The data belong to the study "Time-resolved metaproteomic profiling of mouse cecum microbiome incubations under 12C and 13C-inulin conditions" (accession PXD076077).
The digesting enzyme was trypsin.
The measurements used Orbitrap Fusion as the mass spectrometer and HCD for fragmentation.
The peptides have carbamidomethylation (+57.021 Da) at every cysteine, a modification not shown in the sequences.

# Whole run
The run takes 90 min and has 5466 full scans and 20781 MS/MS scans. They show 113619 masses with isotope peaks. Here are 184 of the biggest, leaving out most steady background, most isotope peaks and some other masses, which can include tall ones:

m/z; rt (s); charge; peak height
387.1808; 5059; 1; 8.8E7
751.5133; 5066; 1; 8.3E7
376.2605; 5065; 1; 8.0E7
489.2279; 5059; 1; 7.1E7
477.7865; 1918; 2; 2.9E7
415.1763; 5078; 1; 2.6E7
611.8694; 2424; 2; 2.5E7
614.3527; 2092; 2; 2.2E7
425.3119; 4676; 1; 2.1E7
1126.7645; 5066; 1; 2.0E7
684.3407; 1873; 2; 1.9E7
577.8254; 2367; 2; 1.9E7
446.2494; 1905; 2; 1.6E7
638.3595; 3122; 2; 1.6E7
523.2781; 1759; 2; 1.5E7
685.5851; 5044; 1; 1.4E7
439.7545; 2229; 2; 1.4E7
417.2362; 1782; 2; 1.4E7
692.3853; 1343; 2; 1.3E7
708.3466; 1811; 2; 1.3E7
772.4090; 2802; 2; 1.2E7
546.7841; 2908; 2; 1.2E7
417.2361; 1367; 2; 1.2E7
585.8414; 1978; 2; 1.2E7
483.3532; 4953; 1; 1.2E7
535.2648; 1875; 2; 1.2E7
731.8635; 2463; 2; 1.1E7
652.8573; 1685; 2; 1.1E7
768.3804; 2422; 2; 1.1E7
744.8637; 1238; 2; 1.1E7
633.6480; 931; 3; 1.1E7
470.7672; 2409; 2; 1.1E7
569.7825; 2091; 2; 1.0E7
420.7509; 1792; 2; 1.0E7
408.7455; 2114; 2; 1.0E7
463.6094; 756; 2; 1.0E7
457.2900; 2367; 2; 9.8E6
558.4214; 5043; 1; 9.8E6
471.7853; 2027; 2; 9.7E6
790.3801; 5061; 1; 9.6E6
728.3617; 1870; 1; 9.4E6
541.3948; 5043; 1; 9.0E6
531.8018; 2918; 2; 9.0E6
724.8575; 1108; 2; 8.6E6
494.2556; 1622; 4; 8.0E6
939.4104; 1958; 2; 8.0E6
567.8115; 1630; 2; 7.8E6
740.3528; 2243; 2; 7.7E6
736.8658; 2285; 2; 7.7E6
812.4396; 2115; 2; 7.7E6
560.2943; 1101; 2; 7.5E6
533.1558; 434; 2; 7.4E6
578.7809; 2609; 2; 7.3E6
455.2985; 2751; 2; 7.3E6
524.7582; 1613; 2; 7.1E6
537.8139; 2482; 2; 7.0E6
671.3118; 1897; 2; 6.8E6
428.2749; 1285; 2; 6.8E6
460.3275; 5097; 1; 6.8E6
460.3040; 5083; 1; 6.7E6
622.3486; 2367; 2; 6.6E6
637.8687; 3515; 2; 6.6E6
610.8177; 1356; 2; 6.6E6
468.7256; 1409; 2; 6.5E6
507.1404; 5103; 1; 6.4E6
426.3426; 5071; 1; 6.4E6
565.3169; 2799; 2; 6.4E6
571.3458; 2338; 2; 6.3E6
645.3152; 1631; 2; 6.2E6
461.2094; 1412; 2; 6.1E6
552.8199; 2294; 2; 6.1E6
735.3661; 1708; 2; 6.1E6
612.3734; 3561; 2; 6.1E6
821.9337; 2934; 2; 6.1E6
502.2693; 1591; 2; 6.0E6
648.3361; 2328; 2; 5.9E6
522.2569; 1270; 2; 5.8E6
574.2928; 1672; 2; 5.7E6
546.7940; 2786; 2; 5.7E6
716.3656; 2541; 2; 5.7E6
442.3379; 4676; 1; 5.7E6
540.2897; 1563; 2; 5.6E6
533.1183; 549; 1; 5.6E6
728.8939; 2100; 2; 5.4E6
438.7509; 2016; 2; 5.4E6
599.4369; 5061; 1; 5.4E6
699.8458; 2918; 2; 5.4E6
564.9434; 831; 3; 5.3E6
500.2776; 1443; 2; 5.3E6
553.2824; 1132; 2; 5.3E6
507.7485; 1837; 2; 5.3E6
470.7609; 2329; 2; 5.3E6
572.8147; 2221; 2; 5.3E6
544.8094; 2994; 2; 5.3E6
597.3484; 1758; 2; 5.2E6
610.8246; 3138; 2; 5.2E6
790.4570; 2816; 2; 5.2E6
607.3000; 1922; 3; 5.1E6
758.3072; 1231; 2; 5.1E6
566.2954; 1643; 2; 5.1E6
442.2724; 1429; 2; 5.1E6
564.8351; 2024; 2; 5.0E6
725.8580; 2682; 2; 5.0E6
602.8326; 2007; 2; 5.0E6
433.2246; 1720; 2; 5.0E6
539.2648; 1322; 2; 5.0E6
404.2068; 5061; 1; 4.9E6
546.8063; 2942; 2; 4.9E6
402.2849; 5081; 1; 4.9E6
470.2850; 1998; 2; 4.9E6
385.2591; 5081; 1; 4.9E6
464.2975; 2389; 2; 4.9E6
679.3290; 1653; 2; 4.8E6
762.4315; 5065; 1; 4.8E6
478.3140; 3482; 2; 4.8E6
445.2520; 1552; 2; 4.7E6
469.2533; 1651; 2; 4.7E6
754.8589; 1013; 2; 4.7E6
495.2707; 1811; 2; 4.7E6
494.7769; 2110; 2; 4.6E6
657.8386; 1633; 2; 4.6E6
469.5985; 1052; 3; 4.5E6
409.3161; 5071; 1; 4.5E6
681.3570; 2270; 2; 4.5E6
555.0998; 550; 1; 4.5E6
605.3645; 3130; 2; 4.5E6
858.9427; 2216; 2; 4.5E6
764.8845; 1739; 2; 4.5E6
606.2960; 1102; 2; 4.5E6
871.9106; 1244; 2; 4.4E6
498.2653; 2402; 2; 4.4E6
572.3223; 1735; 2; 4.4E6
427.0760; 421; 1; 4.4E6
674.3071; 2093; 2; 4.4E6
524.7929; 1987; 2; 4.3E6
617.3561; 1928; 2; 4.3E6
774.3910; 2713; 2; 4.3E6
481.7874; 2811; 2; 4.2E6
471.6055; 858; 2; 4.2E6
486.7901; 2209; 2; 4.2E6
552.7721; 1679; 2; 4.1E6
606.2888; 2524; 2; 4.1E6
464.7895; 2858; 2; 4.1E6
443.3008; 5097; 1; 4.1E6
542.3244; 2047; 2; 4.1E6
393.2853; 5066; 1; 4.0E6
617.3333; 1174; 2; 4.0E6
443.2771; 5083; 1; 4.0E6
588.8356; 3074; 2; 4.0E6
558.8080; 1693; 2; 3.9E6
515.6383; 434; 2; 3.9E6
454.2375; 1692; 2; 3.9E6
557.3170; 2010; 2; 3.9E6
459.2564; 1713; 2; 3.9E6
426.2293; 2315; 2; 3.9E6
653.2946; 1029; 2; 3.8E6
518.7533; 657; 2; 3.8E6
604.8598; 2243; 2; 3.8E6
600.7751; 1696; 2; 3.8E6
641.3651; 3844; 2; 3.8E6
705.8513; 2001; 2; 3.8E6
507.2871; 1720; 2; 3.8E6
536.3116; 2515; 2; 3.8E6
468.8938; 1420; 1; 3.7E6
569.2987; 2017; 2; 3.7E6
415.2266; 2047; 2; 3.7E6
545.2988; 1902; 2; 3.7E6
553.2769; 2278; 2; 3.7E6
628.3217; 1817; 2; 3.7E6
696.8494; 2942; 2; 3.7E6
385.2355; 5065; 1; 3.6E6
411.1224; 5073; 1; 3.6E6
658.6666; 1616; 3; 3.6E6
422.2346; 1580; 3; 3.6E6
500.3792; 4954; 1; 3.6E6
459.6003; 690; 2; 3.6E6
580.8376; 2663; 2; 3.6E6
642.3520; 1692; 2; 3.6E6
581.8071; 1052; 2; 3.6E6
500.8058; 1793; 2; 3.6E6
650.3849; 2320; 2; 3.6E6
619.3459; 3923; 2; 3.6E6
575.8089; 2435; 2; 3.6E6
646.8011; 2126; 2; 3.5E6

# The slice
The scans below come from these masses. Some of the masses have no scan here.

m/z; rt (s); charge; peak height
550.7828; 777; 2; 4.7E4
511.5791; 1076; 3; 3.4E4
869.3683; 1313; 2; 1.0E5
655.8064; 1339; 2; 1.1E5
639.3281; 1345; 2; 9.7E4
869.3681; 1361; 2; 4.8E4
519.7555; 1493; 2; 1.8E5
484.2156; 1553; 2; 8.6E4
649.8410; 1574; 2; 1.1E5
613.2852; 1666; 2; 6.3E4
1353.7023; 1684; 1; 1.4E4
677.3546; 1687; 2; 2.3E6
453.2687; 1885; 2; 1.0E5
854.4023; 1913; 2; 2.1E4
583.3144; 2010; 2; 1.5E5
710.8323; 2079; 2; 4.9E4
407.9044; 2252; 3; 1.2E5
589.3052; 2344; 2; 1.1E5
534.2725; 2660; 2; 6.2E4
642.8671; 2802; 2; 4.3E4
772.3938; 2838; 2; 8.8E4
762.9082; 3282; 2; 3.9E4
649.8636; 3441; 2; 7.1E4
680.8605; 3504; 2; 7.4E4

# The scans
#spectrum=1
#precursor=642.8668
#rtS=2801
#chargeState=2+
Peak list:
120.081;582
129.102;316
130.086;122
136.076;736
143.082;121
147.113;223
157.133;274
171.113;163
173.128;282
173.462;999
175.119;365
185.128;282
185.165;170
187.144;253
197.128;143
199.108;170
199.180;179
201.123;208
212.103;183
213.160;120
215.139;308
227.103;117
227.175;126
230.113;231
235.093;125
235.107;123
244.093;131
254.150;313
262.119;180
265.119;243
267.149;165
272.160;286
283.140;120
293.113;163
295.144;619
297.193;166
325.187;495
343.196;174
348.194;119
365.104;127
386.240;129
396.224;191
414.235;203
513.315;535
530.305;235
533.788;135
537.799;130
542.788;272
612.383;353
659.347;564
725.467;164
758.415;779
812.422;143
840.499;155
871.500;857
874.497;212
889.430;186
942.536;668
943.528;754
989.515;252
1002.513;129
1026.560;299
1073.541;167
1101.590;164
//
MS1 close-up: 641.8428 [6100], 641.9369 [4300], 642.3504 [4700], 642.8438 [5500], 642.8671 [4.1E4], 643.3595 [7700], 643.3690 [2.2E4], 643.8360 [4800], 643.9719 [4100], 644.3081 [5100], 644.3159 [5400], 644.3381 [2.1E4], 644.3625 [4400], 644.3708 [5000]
Peak assignments:
| m/z | ion |
|---|---|
| 143.082 | b2 |
| 175.119 | y1 |
| 212.103 | b3-H2O |
| 230.113 | b3 |
| 254.150 | internal-ASL-H2O |
| 272.160 | internal-ASL |
| 325.187 | b4-H2O |
| 343.196 | b4 |
| 386.240 | a5 |
| 396.224 | b5-H2O |
| 414.235 | b5 |
| 530.305 | y4 |
| 659.347 | y5 |
| 758.415 | y6 |
| 871.500 | y7 |
| 942.536 | y8 |
Sequence: AASLALVENLQR
Confidence in the match: 99%

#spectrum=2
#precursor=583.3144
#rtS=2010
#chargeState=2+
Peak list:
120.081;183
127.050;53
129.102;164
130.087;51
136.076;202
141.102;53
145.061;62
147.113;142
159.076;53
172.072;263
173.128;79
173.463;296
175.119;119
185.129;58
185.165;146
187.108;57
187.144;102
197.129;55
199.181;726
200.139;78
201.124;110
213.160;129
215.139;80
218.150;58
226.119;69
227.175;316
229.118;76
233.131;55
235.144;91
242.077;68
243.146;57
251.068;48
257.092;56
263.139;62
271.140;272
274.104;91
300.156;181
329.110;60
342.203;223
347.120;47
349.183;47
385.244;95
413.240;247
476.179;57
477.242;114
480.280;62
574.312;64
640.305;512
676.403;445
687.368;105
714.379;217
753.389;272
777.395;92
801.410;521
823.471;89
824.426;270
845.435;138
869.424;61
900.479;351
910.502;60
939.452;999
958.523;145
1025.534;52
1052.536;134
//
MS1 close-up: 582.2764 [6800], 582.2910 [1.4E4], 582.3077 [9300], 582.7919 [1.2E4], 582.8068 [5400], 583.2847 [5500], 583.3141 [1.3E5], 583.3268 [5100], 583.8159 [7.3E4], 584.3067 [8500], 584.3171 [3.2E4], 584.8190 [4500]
Peak assignments:
| m/z | ion |
|---|---|
| 136.076 | immonium Y |
| 175.119 | y1 |
| 185.129 | internal-AI |
| 199.181 | a2 |
| 201.124 | internal-LD-CO |
| 227.175 | b2 |
| 229.118 | internal-LD |
| 300.156 | internal-LDA |
| 342.203 | b3 |
| 349.183 | y3 |
| 385.244 | a4 |
| 413.240 | b4 |
| 477.242 | y4 |
| 574.312 | precursor-H2O^2 |
| 640.305 | y5 |
| 753.389 | y6 |
| 824.426 | y7 |
| 939.452 | y8 |
| 1052.536 | y9 |
Sequence: ILDAIYQSSR
Confidence in the match: 99%

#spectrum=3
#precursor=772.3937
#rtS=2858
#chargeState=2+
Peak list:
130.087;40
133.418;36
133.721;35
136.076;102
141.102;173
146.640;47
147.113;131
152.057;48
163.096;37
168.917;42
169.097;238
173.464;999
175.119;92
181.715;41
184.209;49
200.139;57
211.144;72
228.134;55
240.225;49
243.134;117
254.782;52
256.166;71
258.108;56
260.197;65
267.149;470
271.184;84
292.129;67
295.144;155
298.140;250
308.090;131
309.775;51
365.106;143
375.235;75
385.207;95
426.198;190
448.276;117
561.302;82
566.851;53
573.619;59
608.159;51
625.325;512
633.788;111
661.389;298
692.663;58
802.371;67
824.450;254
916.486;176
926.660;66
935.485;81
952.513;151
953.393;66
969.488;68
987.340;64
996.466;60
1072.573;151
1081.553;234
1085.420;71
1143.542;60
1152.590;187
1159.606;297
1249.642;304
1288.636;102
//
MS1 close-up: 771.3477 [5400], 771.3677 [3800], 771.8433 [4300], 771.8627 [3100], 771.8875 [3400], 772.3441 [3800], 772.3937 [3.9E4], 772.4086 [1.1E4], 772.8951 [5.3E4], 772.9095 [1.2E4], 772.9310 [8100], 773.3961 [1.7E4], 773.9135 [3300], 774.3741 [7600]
Peak assignments: no assignments
Sequence: none found
Some peaks fit a peptide that may have been co-isolated: AALESGVNQLADTVR (2+), giving y1 175.119, b3 256.166, y3 375.235, b4 385.207, y5 561.302, y8 916.486, y10 1072.573, y11 1159.606

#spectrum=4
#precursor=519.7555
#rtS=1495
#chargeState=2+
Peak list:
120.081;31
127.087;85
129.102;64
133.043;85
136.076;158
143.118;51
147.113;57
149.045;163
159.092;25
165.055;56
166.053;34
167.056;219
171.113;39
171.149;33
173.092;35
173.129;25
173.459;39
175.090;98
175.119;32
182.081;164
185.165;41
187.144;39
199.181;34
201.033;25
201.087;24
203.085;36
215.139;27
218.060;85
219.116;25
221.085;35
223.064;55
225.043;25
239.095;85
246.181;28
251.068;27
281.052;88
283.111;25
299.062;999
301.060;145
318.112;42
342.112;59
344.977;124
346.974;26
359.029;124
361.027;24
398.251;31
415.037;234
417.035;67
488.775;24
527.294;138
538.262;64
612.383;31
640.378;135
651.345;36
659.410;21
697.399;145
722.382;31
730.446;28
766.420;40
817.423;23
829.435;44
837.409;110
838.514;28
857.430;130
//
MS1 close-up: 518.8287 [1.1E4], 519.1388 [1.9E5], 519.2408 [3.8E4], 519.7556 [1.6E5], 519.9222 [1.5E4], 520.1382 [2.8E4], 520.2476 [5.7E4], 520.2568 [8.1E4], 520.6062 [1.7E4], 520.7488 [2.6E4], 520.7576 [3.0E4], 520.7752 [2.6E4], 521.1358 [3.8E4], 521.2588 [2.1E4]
Peak assignments:
| m/z | ion |
|---|---|
| 133.043 | immonium C(cam) |
| 136.076 | immonium Y |
| 182.081 | y1 |
| 342.112 | y2 |
| 398.251 | b3 |
| 527.294 | b4 |
| 612.383 | a5 |
| 640.378 | b5 |
| 697.399 | b6 |
| 829.435 | a7 |
| 857.430 | b7 |
Sequence: RLQEIGCY
Confidence in the match: 95%

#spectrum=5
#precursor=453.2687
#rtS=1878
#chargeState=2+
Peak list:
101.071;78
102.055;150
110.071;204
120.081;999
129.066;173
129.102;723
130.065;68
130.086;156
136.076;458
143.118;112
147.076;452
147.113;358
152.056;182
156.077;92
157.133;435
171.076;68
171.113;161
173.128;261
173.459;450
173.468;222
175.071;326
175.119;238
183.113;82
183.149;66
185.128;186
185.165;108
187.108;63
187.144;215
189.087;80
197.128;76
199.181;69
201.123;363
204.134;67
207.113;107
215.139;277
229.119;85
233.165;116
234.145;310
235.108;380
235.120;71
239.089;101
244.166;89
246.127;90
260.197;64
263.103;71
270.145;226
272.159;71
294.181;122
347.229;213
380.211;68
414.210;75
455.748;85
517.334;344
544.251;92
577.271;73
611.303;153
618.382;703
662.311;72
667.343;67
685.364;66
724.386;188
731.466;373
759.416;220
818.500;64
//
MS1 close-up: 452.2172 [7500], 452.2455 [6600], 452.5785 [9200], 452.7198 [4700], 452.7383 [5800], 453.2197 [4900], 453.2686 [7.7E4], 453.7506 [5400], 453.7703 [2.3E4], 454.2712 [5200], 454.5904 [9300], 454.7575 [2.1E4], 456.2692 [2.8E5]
Peak assignments:
| m/z | ion |
|---|---|
| 129.102 | y1-H2O |
| 130.086 | y1-NH3 |
| 147.076 | a2 |
| 147.113 | y1 |
| 175.071 | b2 |
| 234.145 | y2 |
| 270.145 | b3-H2O |
| 272.159 | internal-LTG |
| 347.229 | y3 |
| 517.334 | y5 |
| 618.382 | y6 |
| 731.466 | y7 |
| 818.500 | y8 |
Sequence: SSLTGILSK
Confidence in the match: 98%

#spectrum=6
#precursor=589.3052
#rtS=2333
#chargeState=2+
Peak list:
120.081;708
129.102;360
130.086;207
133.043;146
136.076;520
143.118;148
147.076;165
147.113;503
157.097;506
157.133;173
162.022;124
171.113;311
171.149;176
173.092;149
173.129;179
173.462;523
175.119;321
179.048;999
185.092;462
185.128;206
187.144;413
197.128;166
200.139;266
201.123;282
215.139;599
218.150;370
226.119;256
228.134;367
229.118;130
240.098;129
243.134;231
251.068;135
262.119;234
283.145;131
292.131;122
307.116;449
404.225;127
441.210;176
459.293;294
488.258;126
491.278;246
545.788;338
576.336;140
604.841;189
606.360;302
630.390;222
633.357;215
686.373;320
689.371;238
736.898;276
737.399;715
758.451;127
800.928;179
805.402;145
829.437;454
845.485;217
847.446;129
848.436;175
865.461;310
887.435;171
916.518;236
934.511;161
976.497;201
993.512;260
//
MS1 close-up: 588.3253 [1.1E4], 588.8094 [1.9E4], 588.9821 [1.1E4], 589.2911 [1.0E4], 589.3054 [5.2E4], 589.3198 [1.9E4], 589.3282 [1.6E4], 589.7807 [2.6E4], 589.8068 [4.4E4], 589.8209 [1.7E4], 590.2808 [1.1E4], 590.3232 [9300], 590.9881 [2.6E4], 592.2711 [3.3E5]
Peak assignments:
| m/z | ion |
|---|---|
| 120.081 | immonium F |
| 129.102 | y1-H2O |
| 130.086 | y1-NH3 |
| 147.113 | y1 |
| 157.097 | a2 |
| 185.092 | b2 |
| 200.139 | y2-H2O |
| 201.123 | y2-NH3 |
| 218.150 | y2 |
| 441.210 | b4 |
| 459.293 | y5 |
| 545.788 | y10^2 |
| 606.360 | y6 |
| 737.399 | y7 |
| 848.436 | y8-NH3 |
| 865.461 | y8 |
| 976.497 | y9-NH3 |
| 993.512 | y9 |
Sequence: SPQQMFGAIAK
Confidence in the match: 99%

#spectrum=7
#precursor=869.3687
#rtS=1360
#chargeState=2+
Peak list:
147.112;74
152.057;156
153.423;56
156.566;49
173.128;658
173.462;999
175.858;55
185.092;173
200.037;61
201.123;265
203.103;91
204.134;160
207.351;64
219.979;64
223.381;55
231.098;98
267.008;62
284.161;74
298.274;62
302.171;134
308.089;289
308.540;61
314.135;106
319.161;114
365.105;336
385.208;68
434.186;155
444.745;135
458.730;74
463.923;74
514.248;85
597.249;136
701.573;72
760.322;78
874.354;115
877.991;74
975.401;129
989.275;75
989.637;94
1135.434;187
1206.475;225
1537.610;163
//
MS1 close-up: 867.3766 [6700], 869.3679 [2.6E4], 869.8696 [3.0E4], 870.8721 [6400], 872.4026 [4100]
Peak assignments:
| m/z | ion |
|---|---|
| 147.112 | y1 |
| 173.128 | a2 |
| 201.123 | b2 |
| 204.134 | y2 |
| 284.161 | b3-H2O |
| 302.171 | b3 |
| 385.208 | b4-H2O |
| 514.248 | b5-H2O |
| 874.354 | y7 |
| 975.401 | y8 |
| 1135.434 | y9 |
| 1206.475 | y10 |
| 1537.610 | y13 |
Sequence: TVTTEACTDYYDNGK
Confidence in the match: 98%

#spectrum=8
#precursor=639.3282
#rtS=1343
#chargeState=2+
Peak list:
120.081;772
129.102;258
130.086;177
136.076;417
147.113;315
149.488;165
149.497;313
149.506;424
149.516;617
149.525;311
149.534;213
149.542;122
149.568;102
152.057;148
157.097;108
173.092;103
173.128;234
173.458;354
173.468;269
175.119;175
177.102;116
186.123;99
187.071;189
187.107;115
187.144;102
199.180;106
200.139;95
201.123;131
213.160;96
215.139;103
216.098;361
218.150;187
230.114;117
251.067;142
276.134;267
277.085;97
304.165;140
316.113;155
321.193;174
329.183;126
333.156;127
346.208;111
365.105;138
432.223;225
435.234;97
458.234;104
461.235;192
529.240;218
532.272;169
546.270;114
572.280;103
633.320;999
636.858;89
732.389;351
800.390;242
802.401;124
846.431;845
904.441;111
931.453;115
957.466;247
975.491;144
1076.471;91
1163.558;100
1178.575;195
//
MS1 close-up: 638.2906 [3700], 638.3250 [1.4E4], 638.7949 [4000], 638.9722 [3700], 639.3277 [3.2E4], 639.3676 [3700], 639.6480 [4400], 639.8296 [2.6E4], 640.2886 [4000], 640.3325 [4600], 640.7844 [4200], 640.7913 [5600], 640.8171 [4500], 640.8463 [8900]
Peak assignments:
| m/z | ion |
|---|---|
| 120.081 | immonium F |
| 129.102 | a2 |
| 130.086 | y1-NH3 |
| 147.113 | y1 |
| 157.097 | b2 |
| 173.092 | internal-TA |
| 187.071 | internal-AD |
| 200.139 | y2-H2O |
| 201.123 | y2-NH3 |
| 218.150 | y2 |
| 276.134 | internal-FQ |
| 304.165 | b3 |
| 329.183 | y3-NH3 |
| 333.156 | internal-GFQ |
| 346.208 | y3 |
| 432.223 | b4 |
| 461.235 | y4 |
| 529.240 | b5-NH3 |
| 532.272 | y5 |
| 546.270 | b5 |
| 633.320 | y6 |
| 732.389 | y7 |
| 800.390 | b8-NH3 |
| 846.431 | y8 |
| 957.466 | y9-NH3 |
| 1178.575 | y11 |
Sequence: VGFQNVTADQAK
Confidence in the match: 99%

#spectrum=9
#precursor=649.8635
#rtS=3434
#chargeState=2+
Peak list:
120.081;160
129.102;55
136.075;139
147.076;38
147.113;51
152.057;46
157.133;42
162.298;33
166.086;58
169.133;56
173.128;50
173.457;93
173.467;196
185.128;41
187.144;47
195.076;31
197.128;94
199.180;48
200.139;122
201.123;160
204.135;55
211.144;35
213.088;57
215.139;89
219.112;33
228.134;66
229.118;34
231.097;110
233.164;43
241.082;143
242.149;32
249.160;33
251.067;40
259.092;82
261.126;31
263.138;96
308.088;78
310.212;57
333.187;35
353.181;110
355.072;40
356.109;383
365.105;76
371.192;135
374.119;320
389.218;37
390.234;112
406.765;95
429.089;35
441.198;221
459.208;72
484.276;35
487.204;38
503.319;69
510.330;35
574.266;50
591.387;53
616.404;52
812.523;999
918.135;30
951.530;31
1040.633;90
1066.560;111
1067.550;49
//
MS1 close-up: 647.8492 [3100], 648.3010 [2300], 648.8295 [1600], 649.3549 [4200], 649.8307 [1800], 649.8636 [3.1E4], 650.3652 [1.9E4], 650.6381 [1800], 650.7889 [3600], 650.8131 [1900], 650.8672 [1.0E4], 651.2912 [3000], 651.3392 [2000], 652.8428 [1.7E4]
Peak assignments:
| m/z | ion |
|---|---|
| 129.102 | y1-H2O |
| 147.113 | y1 |
| 169.133 | internal-PV-CO |
| 173.128 | internal-LS-CO |
| 197.128 | internal-PV |
| 201.123 | internal-LS |
| 204.135 | y2 |
| 211.144 | internal-IP |
| 229.118 | internal-DI |
| 231.097 | a2 |
| 241.082 | b2-H2O |
| 259.092 | b2 |
| 310.212 | internal-IPV |
| 356.109 | b3-H2O |
| 374.119 | b3 |
| 390.234 | y4 |
| 406.765 | y8^2 |
| 459.208 | a4 |
| 487.204 | b4 |
| 503.319 | y5 |
| 510.330 | internal-PVLLS |
| 616.404 | y6 |
| 812.523 | y8 |
| 1040.633 | y10 |
Sequence: EEDIPVLLSVGK
Confidence in the match: 99%

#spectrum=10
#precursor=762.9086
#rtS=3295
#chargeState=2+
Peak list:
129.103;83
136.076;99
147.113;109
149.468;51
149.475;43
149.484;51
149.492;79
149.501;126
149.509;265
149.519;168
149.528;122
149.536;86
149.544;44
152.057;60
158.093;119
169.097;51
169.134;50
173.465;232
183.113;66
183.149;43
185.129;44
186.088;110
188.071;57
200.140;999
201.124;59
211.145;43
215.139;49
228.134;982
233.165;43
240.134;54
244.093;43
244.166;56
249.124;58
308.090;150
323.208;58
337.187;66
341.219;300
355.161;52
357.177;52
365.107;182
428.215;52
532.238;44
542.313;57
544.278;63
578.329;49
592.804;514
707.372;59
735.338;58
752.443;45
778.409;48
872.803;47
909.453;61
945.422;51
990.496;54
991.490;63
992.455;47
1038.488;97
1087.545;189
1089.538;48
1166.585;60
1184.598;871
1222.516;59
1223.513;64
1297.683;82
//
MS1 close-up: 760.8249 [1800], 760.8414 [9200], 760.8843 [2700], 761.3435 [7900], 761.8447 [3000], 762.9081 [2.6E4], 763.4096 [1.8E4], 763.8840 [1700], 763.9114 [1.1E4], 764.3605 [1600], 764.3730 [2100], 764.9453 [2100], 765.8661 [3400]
Peak assignments: no assignments
Sequence: no confident match

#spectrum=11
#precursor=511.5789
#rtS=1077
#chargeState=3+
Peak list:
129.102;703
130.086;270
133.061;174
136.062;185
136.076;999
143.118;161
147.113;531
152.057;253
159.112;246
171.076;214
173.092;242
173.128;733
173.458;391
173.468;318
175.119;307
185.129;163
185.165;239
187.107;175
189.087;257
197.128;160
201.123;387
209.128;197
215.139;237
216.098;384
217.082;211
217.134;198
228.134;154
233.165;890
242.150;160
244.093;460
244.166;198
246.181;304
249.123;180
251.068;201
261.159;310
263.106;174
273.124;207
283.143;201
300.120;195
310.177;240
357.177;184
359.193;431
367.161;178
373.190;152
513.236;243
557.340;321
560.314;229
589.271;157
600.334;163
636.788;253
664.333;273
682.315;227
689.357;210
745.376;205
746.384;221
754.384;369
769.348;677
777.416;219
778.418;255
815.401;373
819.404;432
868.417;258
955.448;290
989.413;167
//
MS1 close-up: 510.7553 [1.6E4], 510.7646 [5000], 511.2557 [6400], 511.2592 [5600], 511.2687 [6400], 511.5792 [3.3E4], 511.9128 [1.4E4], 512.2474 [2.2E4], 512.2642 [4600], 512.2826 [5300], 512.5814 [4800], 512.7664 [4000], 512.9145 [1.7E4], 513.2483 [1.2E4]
Peak assignments:
| m/z | ion |
|---|---|
| 129.102 | y1-H2O |
| 130.086 | y1-NH3 |
| 147.113 | y1 |
| 233.165 | a2 |
| 261.159 | b2 |
| 359.193 | y3 |
| 636.788 | y12^2 |
| 682.315 | y6 |
| 769.348 | y7 |
| 868.417 | y8 |
| 955.448 | y9 |
Sequence: LFTSESVSEGHPDK
Confidence in the match: 98%

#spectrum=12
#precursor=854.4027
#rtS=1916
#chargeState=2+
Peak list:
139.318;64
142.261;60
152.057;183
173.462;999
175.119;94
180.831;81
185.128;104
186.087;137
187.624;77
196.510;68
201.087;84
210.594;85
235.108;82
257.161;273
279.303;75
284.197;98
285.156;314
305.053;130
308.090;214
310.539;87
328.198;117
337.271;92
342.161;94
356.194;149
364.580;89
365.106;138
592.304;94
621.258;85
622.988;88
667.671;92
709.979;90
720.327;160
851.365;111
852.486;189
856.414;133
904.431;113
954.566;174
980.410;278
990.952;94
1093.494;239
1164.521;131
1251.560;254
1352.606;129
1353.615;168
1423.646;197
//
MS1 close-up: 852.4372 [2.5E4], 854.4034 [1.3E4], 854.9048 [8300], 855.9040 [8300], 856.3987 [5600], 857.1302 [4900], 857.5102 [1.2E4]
Peak assignments:
| m/z | ion |
|---|---|
| 175.119 | y1 |
| 186.087 | b3 |
| 257.161 | a4 |
| 285.156 | b4 |
| 328.198 | a5 |
| 356.194 | b5 |
| 720.327 | y6 |
| 851.365 | y7 |
| 980.410 | y8 |
| 1093.494 | y9 |
| 1164.521 | y10 |
| 1251.560 | y11 |
| 1352.606 | y12 |
| 1353.615 | y12 13C |
| 1423.646 | y13 |
Sequence: AGGVATSALEMSQNSER
Confidence in the match: 99%

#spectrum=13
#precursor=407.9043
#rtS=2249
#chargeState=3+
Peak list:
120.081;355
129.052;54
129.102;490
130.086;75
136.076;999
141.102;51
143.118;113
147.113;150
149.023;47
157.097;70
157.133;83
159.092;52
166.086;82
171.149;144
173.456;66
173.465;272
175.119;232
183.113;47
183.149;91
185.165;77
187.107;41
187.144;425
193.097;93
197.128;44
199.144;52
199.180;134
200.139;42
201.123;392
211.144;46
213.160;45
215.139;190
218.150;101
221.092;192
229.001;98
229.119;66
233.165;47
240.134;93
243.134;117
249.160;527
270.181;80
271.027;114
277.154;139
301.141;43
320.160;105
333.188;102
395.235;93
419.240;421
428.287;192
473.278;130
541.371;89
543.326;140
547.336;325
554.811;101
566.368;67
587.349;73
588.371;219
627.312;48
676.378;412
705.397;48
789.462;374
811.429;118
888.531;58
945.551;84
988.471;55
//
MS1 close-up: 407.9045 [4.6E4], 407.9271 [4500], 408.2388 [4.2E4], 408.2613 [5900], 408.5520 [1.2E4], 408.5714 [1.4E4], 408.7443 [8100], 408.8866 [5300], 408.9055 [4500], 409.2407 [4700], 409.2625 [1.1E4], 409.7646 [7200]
Peak assignments:
| m/z | ion |
|---|---|
| 120.081 | immonium F |
| 129.102 | internal-GV-CO |
| 136.076 | immonium Y |
| 157.097 | internal-GV |
| 175.119 | y1 |
| 185.165 | internal-VL-CO |
| 193.097 | internal-YG-CO |
| 213.160 | internal-VL |
| 215.139 | internal-LE-CO |
| 221.092 | internal-YG |
| 243.134 | internal-LE |
| 249.160 | a2 |
| 270.181 | internal-GVL |
| 277.154 | b2 |
| 320.160 | internal-YGV |
| 395.235 | y6^2 |
| 419.240 | y3 |
| 473.278 | y8^2 |
| 547.336 | y4 |
| 554.811 | y9^2 |
| 676.378 | y5 |
| 789.462 | y6 |
| 888.531 | y7 |
| 945.551 | y8 |
Sequence: IYGVLEKPFR
Confidence in the match: 99%

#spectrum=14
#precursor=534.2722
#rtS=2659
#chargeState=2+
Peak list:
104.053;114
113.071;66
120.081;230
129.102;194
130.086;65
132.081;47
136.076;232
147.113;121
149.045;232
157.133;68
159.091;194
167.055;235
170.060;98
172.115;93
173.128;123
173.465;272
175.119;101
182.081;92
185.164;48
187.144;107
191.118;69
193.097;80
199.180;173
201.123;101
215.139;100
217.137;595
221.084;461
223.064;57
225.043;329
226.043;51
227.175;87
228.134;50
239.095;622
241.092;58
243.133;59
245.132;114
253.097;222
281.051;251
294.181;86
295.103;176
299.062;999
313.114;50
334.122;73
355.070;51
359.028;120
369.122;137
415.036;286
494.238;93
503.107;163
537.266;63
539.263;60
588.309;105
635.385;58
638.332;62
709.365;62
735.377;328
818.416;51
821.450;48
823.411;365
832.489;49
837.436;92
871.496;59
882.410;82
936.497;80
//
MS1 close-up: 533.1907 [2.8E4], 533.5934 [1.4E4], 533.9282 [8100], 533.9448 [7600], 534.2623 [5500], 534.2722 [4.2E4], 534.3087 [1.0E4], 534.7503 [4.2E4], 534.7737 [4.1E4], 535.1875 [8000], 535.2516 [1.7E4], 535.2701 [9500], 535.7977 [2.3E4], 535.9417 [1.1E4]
Peak assignments:
| m/z | ion |
|---|---|
| 104.053 | immonium M |
| 120.081 | immonium F |
| 129.102 | y1-H2O |
| 130.086 | y1-NH3 |
| 147.113 | y1 |
| 217.137 | a2 |
| 245.132 | b2 |
| 539.263 | y4 |
| 638.332 | y5 |
| 709.365 | y6 |
| 823.411 | y7 |
| 936.497 | y8 |
Sequence: MINAVNFMK
Confidence in the match: 99%

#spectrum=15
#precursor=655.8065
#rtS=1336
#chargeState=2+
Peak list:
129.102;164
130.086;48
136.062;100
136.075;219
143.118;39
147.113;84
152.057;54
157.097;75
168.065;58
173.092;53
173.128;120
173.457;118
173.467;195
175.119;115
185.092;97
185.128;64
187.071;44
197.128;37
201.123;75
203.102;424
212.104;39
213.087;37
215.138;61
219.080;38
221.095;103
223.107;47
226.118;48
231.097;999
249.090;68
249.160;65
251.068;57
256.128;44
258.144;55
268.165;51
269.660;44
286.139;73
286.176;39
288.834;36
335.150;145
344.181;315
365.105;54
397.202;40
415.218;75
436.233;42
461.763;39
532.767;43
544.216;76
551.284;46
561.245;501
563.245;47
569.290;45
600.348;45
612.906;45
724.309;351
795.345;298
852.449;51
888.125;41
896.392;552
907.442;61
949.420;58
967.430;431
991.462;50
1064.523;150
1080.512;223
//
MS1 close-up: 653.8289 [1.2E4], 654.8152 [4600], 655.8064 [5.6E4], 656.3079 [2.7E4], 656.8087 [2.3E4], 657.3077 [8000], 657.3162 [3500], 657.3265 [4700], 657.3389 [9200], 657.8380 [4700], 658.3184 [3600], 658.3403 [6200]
Peak assignments:
| m/z | ion |
|---|---|
| 136.075 | immonium Y |
| 173.092 | internal-AT |
| 175.119 | y1 |
| 185.128 | internal-LA |
| 203.102 | a2 |
| 213.087 | b2-H2O |
| 231.097 | b2 |
| 268.165 | internal-LAT-H2O |
| 286.176 | internal-LAT |
| 335.150 | y2 |
| 344.181 | b3 |
| 415.218 | b4 |
| 544.216 | y4-NH3 |
| 561.245 | y4 |
| 569.290 | b6-H2O |
| 724.309 | y5 |
| 795.345 | y6 |
| 896.392 | y7 |
| 949.420 | y8-H2O |
| 967.430 | y8 |
| 1080.512 | y9 |
Sequence: TELATAYPECR
Confidence in the match: 99%

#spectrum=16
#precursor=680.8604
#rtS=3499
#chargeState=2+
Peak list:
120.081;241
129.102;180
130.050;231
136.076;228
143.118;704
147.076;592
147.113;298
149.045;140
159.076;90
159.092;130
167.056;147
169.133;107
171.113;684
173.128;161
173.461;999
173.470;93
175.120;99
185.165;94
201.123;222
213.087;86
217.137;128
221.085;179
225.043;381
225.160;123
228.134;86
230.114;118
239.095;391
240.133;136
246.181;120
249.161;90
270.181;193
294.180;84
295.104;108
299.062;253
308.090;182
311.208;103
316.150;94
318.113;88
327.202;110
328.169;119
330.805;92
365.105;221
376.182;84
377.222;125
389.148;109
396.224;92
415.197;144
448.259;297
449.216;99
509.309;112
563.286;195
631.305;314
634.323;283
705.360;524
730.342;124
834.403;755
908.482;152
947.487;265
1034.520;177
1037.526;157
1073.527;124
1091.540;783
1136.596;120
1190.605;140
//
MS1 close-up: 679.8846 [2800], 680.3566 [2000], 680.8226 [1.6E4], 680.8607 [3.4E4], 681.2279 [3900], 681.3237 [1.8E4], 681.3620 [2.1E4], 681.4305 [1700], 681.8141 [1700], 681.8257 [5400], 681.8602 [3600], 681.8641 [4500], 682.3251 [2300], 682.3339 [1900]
Peak assignments:
| m/z | ion |
|---|---|
| 129.102 | y1-H2O |
| 143.118 | a2 |
| 147.113 | y1 |
| 171.113 | b2 |
| 173.128 | internal-SI-CO |
| 201.123 | internal-SI |
| 246.181 | y2 |
| 270.181 | b3 |
| 318.113 | internal-DAM |
| 327.202 | b4 |
| 377.222 | y3 |
| 389.148 | internal-ADAM |
| 396.224 | b5-H2O |
| 448.259 | y4 |
| 509.309 | b6-H2O |
| 563.286 | y5 |
| 634.323 | y6 |
| 705.360 | y7 |
| 834.403 | y8 |
| 947.487 | y9 |
| 1034.520 | y10 |
| 1073.527 | y11-H2O |
| 1091.540 | y11 |
| 1190.605 | y12 |
Sequence: GLVGSIEAADAMVK
Confidence in the match: 99%

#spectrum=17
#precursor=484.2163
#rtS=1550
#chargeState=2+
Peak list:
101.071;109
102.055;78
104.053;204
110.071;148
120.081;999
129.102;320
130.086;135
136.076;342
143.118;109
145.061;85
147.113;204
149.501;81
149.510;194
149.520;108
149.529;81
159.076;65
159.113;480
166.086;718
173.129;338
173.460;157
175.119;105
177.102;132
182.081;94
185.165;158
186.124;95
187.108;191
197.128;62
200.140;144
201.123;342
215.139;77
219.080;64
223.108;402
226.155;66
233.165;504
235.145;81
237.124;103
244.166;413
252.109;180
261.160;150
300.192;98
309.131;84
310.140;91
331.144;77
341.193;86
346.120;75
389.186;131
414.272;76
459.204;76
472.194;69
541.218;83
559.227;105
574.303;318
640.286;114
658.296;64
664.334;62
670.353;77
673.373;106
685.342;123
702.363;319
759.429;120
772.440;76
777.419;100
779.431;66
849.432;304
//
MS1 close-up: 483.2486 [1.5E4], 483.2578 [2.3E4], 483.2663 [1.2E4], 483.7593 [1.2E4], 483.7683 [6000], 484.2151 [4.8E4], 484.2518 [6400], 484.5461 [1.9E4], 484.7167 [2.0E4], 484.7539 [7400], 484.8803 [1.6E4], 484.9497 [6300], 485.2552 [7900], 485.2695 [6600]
Peak assignments:
| m/z | ion |
|---|---|
| 110.071 | immonium H |
| 120.081 | immonium F |
| 136.076 | immonium Y |
| 166.086 | y1 |
| 223.108 | y2 |
| 252.109 | b2 |
| 309.131 | b3 |
| 310.140 | y3 |
| 472.194 | b4 |
| 541.218 | b5-H2O |
| 559.227 | b5 |
| 640.286 | b6-H2O |
| 658.296 | b6 |
Sequence: NHGYSVSGF
Confidence in the match: 99%

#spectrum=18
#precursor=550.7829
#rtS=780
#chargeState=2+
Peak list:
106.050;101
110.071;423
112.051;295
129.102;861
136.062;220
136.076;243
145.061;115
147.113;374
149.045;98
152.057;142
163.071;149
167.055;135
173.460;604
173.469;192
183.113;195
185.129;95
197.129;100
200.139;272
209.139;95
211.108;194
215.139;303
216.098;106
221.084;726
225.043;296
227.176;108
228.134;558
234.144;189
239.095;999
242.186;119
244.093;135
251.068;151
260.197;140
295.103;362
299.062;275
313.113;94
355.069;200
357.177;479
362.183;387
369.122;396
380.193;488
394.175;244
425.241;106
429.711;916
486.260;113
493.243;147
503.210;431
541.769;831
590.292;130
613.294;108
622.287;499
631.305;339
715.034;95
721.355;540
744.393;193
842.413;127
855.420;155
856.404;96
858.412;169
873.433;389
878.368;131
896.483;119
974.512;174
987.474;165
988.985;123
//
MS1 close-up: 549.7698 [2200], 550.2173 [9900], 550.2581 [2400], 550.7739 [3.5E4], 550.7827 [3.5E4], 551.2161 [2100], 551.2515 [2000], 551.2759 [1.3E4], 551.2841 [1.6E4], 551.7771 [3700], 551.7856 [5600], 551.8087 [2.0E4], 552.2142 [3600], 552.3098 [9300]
Peak assignments:
| m/z | ion |
|---|---|
| 106.050 | y1 |
| 145.061 | y2-H2O |
| 163.071 | y2 |
| 200.139 | a2 |
| 211.108 | b2-NH3 |
| 228.134 | b2 |
| 357.177 | b3 |
| 503.210 | y5 |
| 613.294 | y6-H2O |
| 631.305 | y6 |
| 744.393 | y7 |
| 855.420 | y8-H2O |
| 856.404 | y8-NH3 |
| 873.433 | y8 |
| 987.474 | y9 |
Sequence: LNELKPNEGS
Confidence in the match: 99%

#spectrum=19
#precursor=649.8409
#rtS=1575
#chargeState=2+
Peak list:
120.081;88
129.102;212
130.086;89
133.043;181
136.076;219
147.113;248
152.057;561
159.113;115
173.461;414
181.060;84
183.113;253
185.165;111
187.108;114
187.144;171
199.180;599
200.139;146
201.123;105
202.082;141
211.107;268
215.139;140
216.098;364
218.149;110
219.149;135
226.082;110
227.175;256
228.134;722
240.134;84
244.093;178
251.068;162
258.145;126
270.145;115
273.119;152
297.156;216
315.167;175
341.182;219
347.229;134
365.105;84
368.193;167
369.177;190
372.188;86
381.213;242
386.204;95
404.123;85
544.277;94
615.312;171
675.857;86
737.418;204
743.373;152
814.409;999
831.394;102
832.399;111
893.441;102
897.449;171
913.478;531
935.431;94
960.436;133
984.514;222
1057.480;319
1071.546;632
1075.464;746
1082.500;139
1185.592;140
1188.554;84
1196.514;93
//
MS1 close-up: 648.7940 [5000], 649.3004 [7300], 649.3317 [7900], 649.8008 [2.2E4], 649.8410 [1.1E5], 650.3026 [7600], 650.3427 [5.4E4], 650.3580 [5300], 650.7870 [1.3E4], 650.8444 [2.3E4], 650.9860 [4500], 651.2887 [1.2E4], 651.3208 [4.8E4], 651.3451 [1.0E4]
Peak assignments:
| m/z | ion |
|---|---|
| 129.102 | y1-H2O |
| 130.086 | y1-NH3 |
| 136.076 | immonium Y |
| 147.113 | y1 |
| 200.139 | a2 |
| 201.123 | y2-NH3 |
| 211.107 | b2-NH3 |
| 218.149 | y2 |
| 228.134 | b2 |
| 273.119 | internal-NSA |
| 297.156 | b3-H2O |
| 315.167 | b3 |
| 368.193 | b4-H2O |
| 369.177 | b4-NH3 |
| 381.213 | y3 |
| 386.204 | b4 |
| 544.277 | y4 |
| 913.478 | y8 |
| 984.514 | y9 |
| 1071.546 | y10 |
| 1185.592 | y11 |
Sequence: LNSAAAQVYYAK
Confidence in the match: 99%
Further peaks fit a co-eluting peptide: NECCGGYISLK (2+), giving b2 244.093, y3 347.229, b3 404.123, y7 737.418, y8 897.449, y9 1057.480

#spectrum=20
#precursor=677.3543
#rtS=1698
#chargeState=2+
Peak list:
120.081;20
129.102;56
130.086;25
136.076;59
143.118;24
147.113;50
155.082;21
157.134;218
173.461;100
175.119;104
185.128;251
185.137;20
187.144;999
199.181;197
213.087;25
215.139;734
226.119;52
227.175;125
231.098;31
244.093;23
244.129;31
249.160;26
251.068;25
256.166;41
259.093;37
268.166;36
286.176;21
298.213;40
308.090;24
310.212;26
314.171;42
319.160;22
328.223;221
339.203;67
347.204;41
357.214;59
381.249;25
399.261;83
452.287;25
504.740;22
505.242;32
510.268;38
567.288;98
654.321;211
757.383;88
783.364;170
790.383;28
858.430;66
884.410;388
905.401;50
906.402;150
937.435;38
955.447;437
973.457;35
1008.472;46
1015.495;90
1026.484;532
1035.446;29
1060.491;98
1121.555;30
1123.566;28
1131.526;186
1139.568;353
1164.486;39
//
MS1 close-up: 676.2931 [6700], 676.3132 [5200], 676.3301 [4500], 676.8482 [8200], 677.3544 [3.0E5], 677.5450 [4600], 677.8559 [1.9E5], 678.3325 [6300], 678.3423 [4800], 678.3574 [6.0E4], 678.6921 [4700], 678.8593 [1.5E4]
Peak assignments:
| m/z | ion |
|---|---|
| 136.076 | immonium Y |
| 157.134 | internal-IA-CO |
| 175.119 | y1 |
| 185.128 | internal-IA |
| 187.144 | a2 |
| 199.181 | internal-II-CO |
| 213.087 | internal-TE-H2O |
| 215.139 | b2 |
| 226.119 | internal-AAT-H2O |
| 227.175 | internal-II |
| 231.098 | internal-TE |
| 244.129 | internal-AAT |
| 256.166 | internal-IAA |
| 298.213 | internal-IIA |
| 310.212 | b3-H2O |
| 328.223 | b3 |
| 347.204 | y3 |
| 357.214 | internal-IAAT |
| 381.249 | b4-H2O |
| 399.261 | b4 |
| 452.287 | b5-H2O |
| 504.740 | y10-H2O^2 |
| 510.268 | y4 |
| 567.288 | y5 |
| 654.321 | y6 |
| 783.364 | y7 |
| 884.410 | y8 |
| 937.435 | y9-H2O |
| 955.447 | y9 |
| 1008.472 | y10-H2O |
| 1026.484 | y10 |
| 1121.555 | y11-H2O |
| 1139.568 | y11 |
Sequence: TIIAATESGYTAR
Confidence in the match: 99%

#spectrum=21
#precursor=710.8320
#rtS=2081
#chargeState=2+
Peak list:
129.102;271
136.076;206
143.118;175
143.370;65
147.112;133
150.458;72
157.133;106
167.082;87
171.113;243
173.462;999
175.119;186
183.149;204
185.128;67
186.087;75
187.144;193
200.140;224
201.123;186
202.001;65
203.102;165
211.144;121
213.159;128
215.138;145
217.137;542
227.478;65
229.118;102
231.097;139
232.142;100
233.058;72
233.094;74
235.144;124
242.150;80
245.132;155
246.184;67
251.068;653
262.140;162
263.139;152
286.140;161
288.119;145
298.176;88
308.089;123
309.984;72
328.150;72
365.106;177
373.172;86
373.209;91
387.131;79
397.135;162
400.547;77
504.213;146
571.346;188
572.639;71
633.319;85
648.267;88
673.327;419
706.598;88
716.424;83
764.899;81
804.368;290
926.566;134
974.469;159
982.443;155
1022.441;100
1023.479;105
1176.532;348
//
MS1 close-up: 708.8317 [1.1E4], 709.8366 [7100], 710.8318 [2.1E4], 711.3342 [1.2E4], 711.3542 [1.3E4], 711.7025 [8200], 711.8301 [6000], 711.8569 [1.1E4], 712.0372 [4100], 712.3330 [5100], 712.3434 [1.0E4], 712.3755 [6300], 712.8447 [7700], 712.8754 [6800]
Peak assignments:
| m/z | ion |
|---|---|
| 175.119 | y1 |
| 217.137 | a2 |
| 232.142 | y2 |
| 245.132 | b2 |
| 286.140 | internal-DGI |
| 373.172 | internal-ISDG |
| 504.213 | b5 |
| 673.327 | y6 |
| 804.368 | y7 |
| 974.469 | y9 |
| 1176.532 | y11 |
Sequence: MISDGIMPTNEGR
Confidence in the match: 99%

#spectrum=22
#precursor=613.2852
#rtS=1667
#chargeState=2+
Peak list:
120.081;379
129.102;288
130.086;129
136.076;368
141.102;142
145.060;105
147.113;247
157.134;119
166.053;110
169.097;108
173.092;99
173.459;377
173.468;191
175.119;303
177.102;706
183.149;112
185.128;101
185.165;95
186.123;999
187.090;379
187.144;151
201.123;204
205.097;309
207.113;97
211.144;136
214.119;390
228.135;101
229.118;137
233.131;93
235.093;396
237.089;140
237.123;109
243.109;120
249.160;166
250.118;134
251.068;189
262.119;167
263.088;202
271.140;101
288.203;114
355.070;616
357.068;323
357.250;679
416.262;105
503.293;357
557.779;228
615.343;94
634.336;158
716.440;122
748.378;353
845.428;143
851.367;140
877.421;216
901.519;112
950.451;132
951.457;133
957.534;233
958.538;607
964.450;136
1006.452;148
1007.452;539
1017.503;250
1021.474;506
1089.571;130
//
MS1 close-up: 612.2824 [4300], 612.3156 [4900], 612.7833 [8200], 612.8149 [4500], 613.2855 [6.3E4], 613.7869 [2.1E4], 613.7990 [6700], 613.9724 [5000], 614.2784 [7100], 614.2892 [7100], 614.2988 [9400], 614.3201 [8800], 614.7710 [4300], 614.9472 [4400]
Peak assignments:
| m/z | ion |
|---|---|
| 120.081 | immonium F |
| 175.119 | y1 |
| 177.102 | a2 |
| 205.097 | b2 |
| 262.119 | b3 |
| 288.203 | y2 |
| 416.262 | y3 |
| 503.293 | y4 |
| 634.336 | y5 |
| 748.378 | y6 |
| 877.421 | y7 |
| 964.450 | y8 |
| 1021.474 | y9 |
Sequence: GFGSENMSQIR
Confidence in the match: 99%

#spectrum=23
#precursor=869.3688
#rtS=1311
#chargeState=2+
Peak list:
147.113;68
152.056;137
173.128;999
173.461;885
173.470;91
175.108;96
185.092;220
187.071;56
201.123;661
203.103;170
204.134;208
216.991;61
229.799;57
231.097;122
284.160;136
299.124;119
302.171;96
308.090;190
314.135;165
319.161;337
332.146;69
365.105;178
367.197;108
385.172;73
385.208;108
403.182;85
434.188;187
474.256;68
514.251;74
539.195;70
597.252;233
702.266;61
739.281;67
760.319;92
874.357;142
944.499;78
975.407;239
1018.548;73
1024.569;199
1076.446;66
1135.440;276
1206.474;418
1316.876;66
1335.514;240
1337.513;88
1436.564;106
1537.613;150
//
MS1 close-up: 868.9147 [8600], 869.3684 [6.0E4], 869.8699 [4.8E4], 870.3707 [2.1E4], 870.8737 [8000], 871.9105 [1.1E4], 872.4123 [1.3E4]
Same precursor as scan 7. Recurring here: scan 7's b3, y1, y2, y7, y8, y9, y10 and y13.
Peak assignments:
| m/z | ion |
|---|---|
| 147.113 | y1 |
| 173.128 | a2 |
| 175.108 | internal-TT-CO |
| 185.092 | internal-TT-H2O |
| 201.123 | b2 |
| 203.103 | internal-TT |
| 204.134 | y2 |
| 231.097 | internal-TE |
| 284.160 | b3-H2O |
| 302.171 | b3 |
| 314.135 | internal-TTE-H2O |
| 332.146 | internal-TTE |
| 385.208 | b4-H2O |
| 403.182 | internal-TTEA |
| 514.251 | b5-H2O |
| 874.357 | y7 |
| 975.407 | y8 |
| 1135.440 | y9 |
| 1206.474 | y10 |
| 1335.514 | y11 |
| 1436.564 | y12 |
| 1537.613 | y13 |
Sequence: TVTTEACTDYYDNGK
Confidence in the match: 98%

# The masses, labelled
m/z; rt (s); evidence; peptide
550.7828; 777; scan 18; LNELKPNEGS
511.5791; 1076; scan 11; LFTSESVSEGHPDK
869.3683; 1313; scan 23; TVTTEACTDYYDNGK
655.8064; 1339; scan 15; TELATAYPECR
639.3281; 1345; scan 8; VGFQNVTADQAK
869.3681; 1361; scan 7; TVTTEACTDYYDNGK
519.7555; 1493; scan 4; RLQEIGCY
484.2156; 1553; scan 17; NHGYSVSGF
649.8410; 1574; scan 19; LNSAAAQVYYAK
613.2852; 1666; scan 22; GFGSENMSQIR
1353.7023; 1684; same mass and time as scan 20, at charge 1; TIIAATESGYTAR
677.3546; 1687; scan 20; TIIAATESGYTAR
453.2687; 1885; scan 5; SSLTGILSK
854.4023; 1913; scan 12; AGGVATSALEMSQNSER
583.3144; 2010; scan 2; ILDAIYQSSR
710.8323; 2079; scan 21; MISDGIMPTNEGR
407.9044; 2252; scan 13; IYGVLEKPFR
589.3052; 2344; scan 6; SPQQMFGAIAK
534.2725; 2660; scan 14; MINAVNFMK
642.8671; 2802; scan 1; AASLALVENLQR
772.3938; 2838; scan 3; no label
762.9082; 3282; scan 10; no label
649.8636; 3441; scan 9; EEDIPVLLSVGK
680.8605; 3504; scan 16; GLVGSIEAADAMVK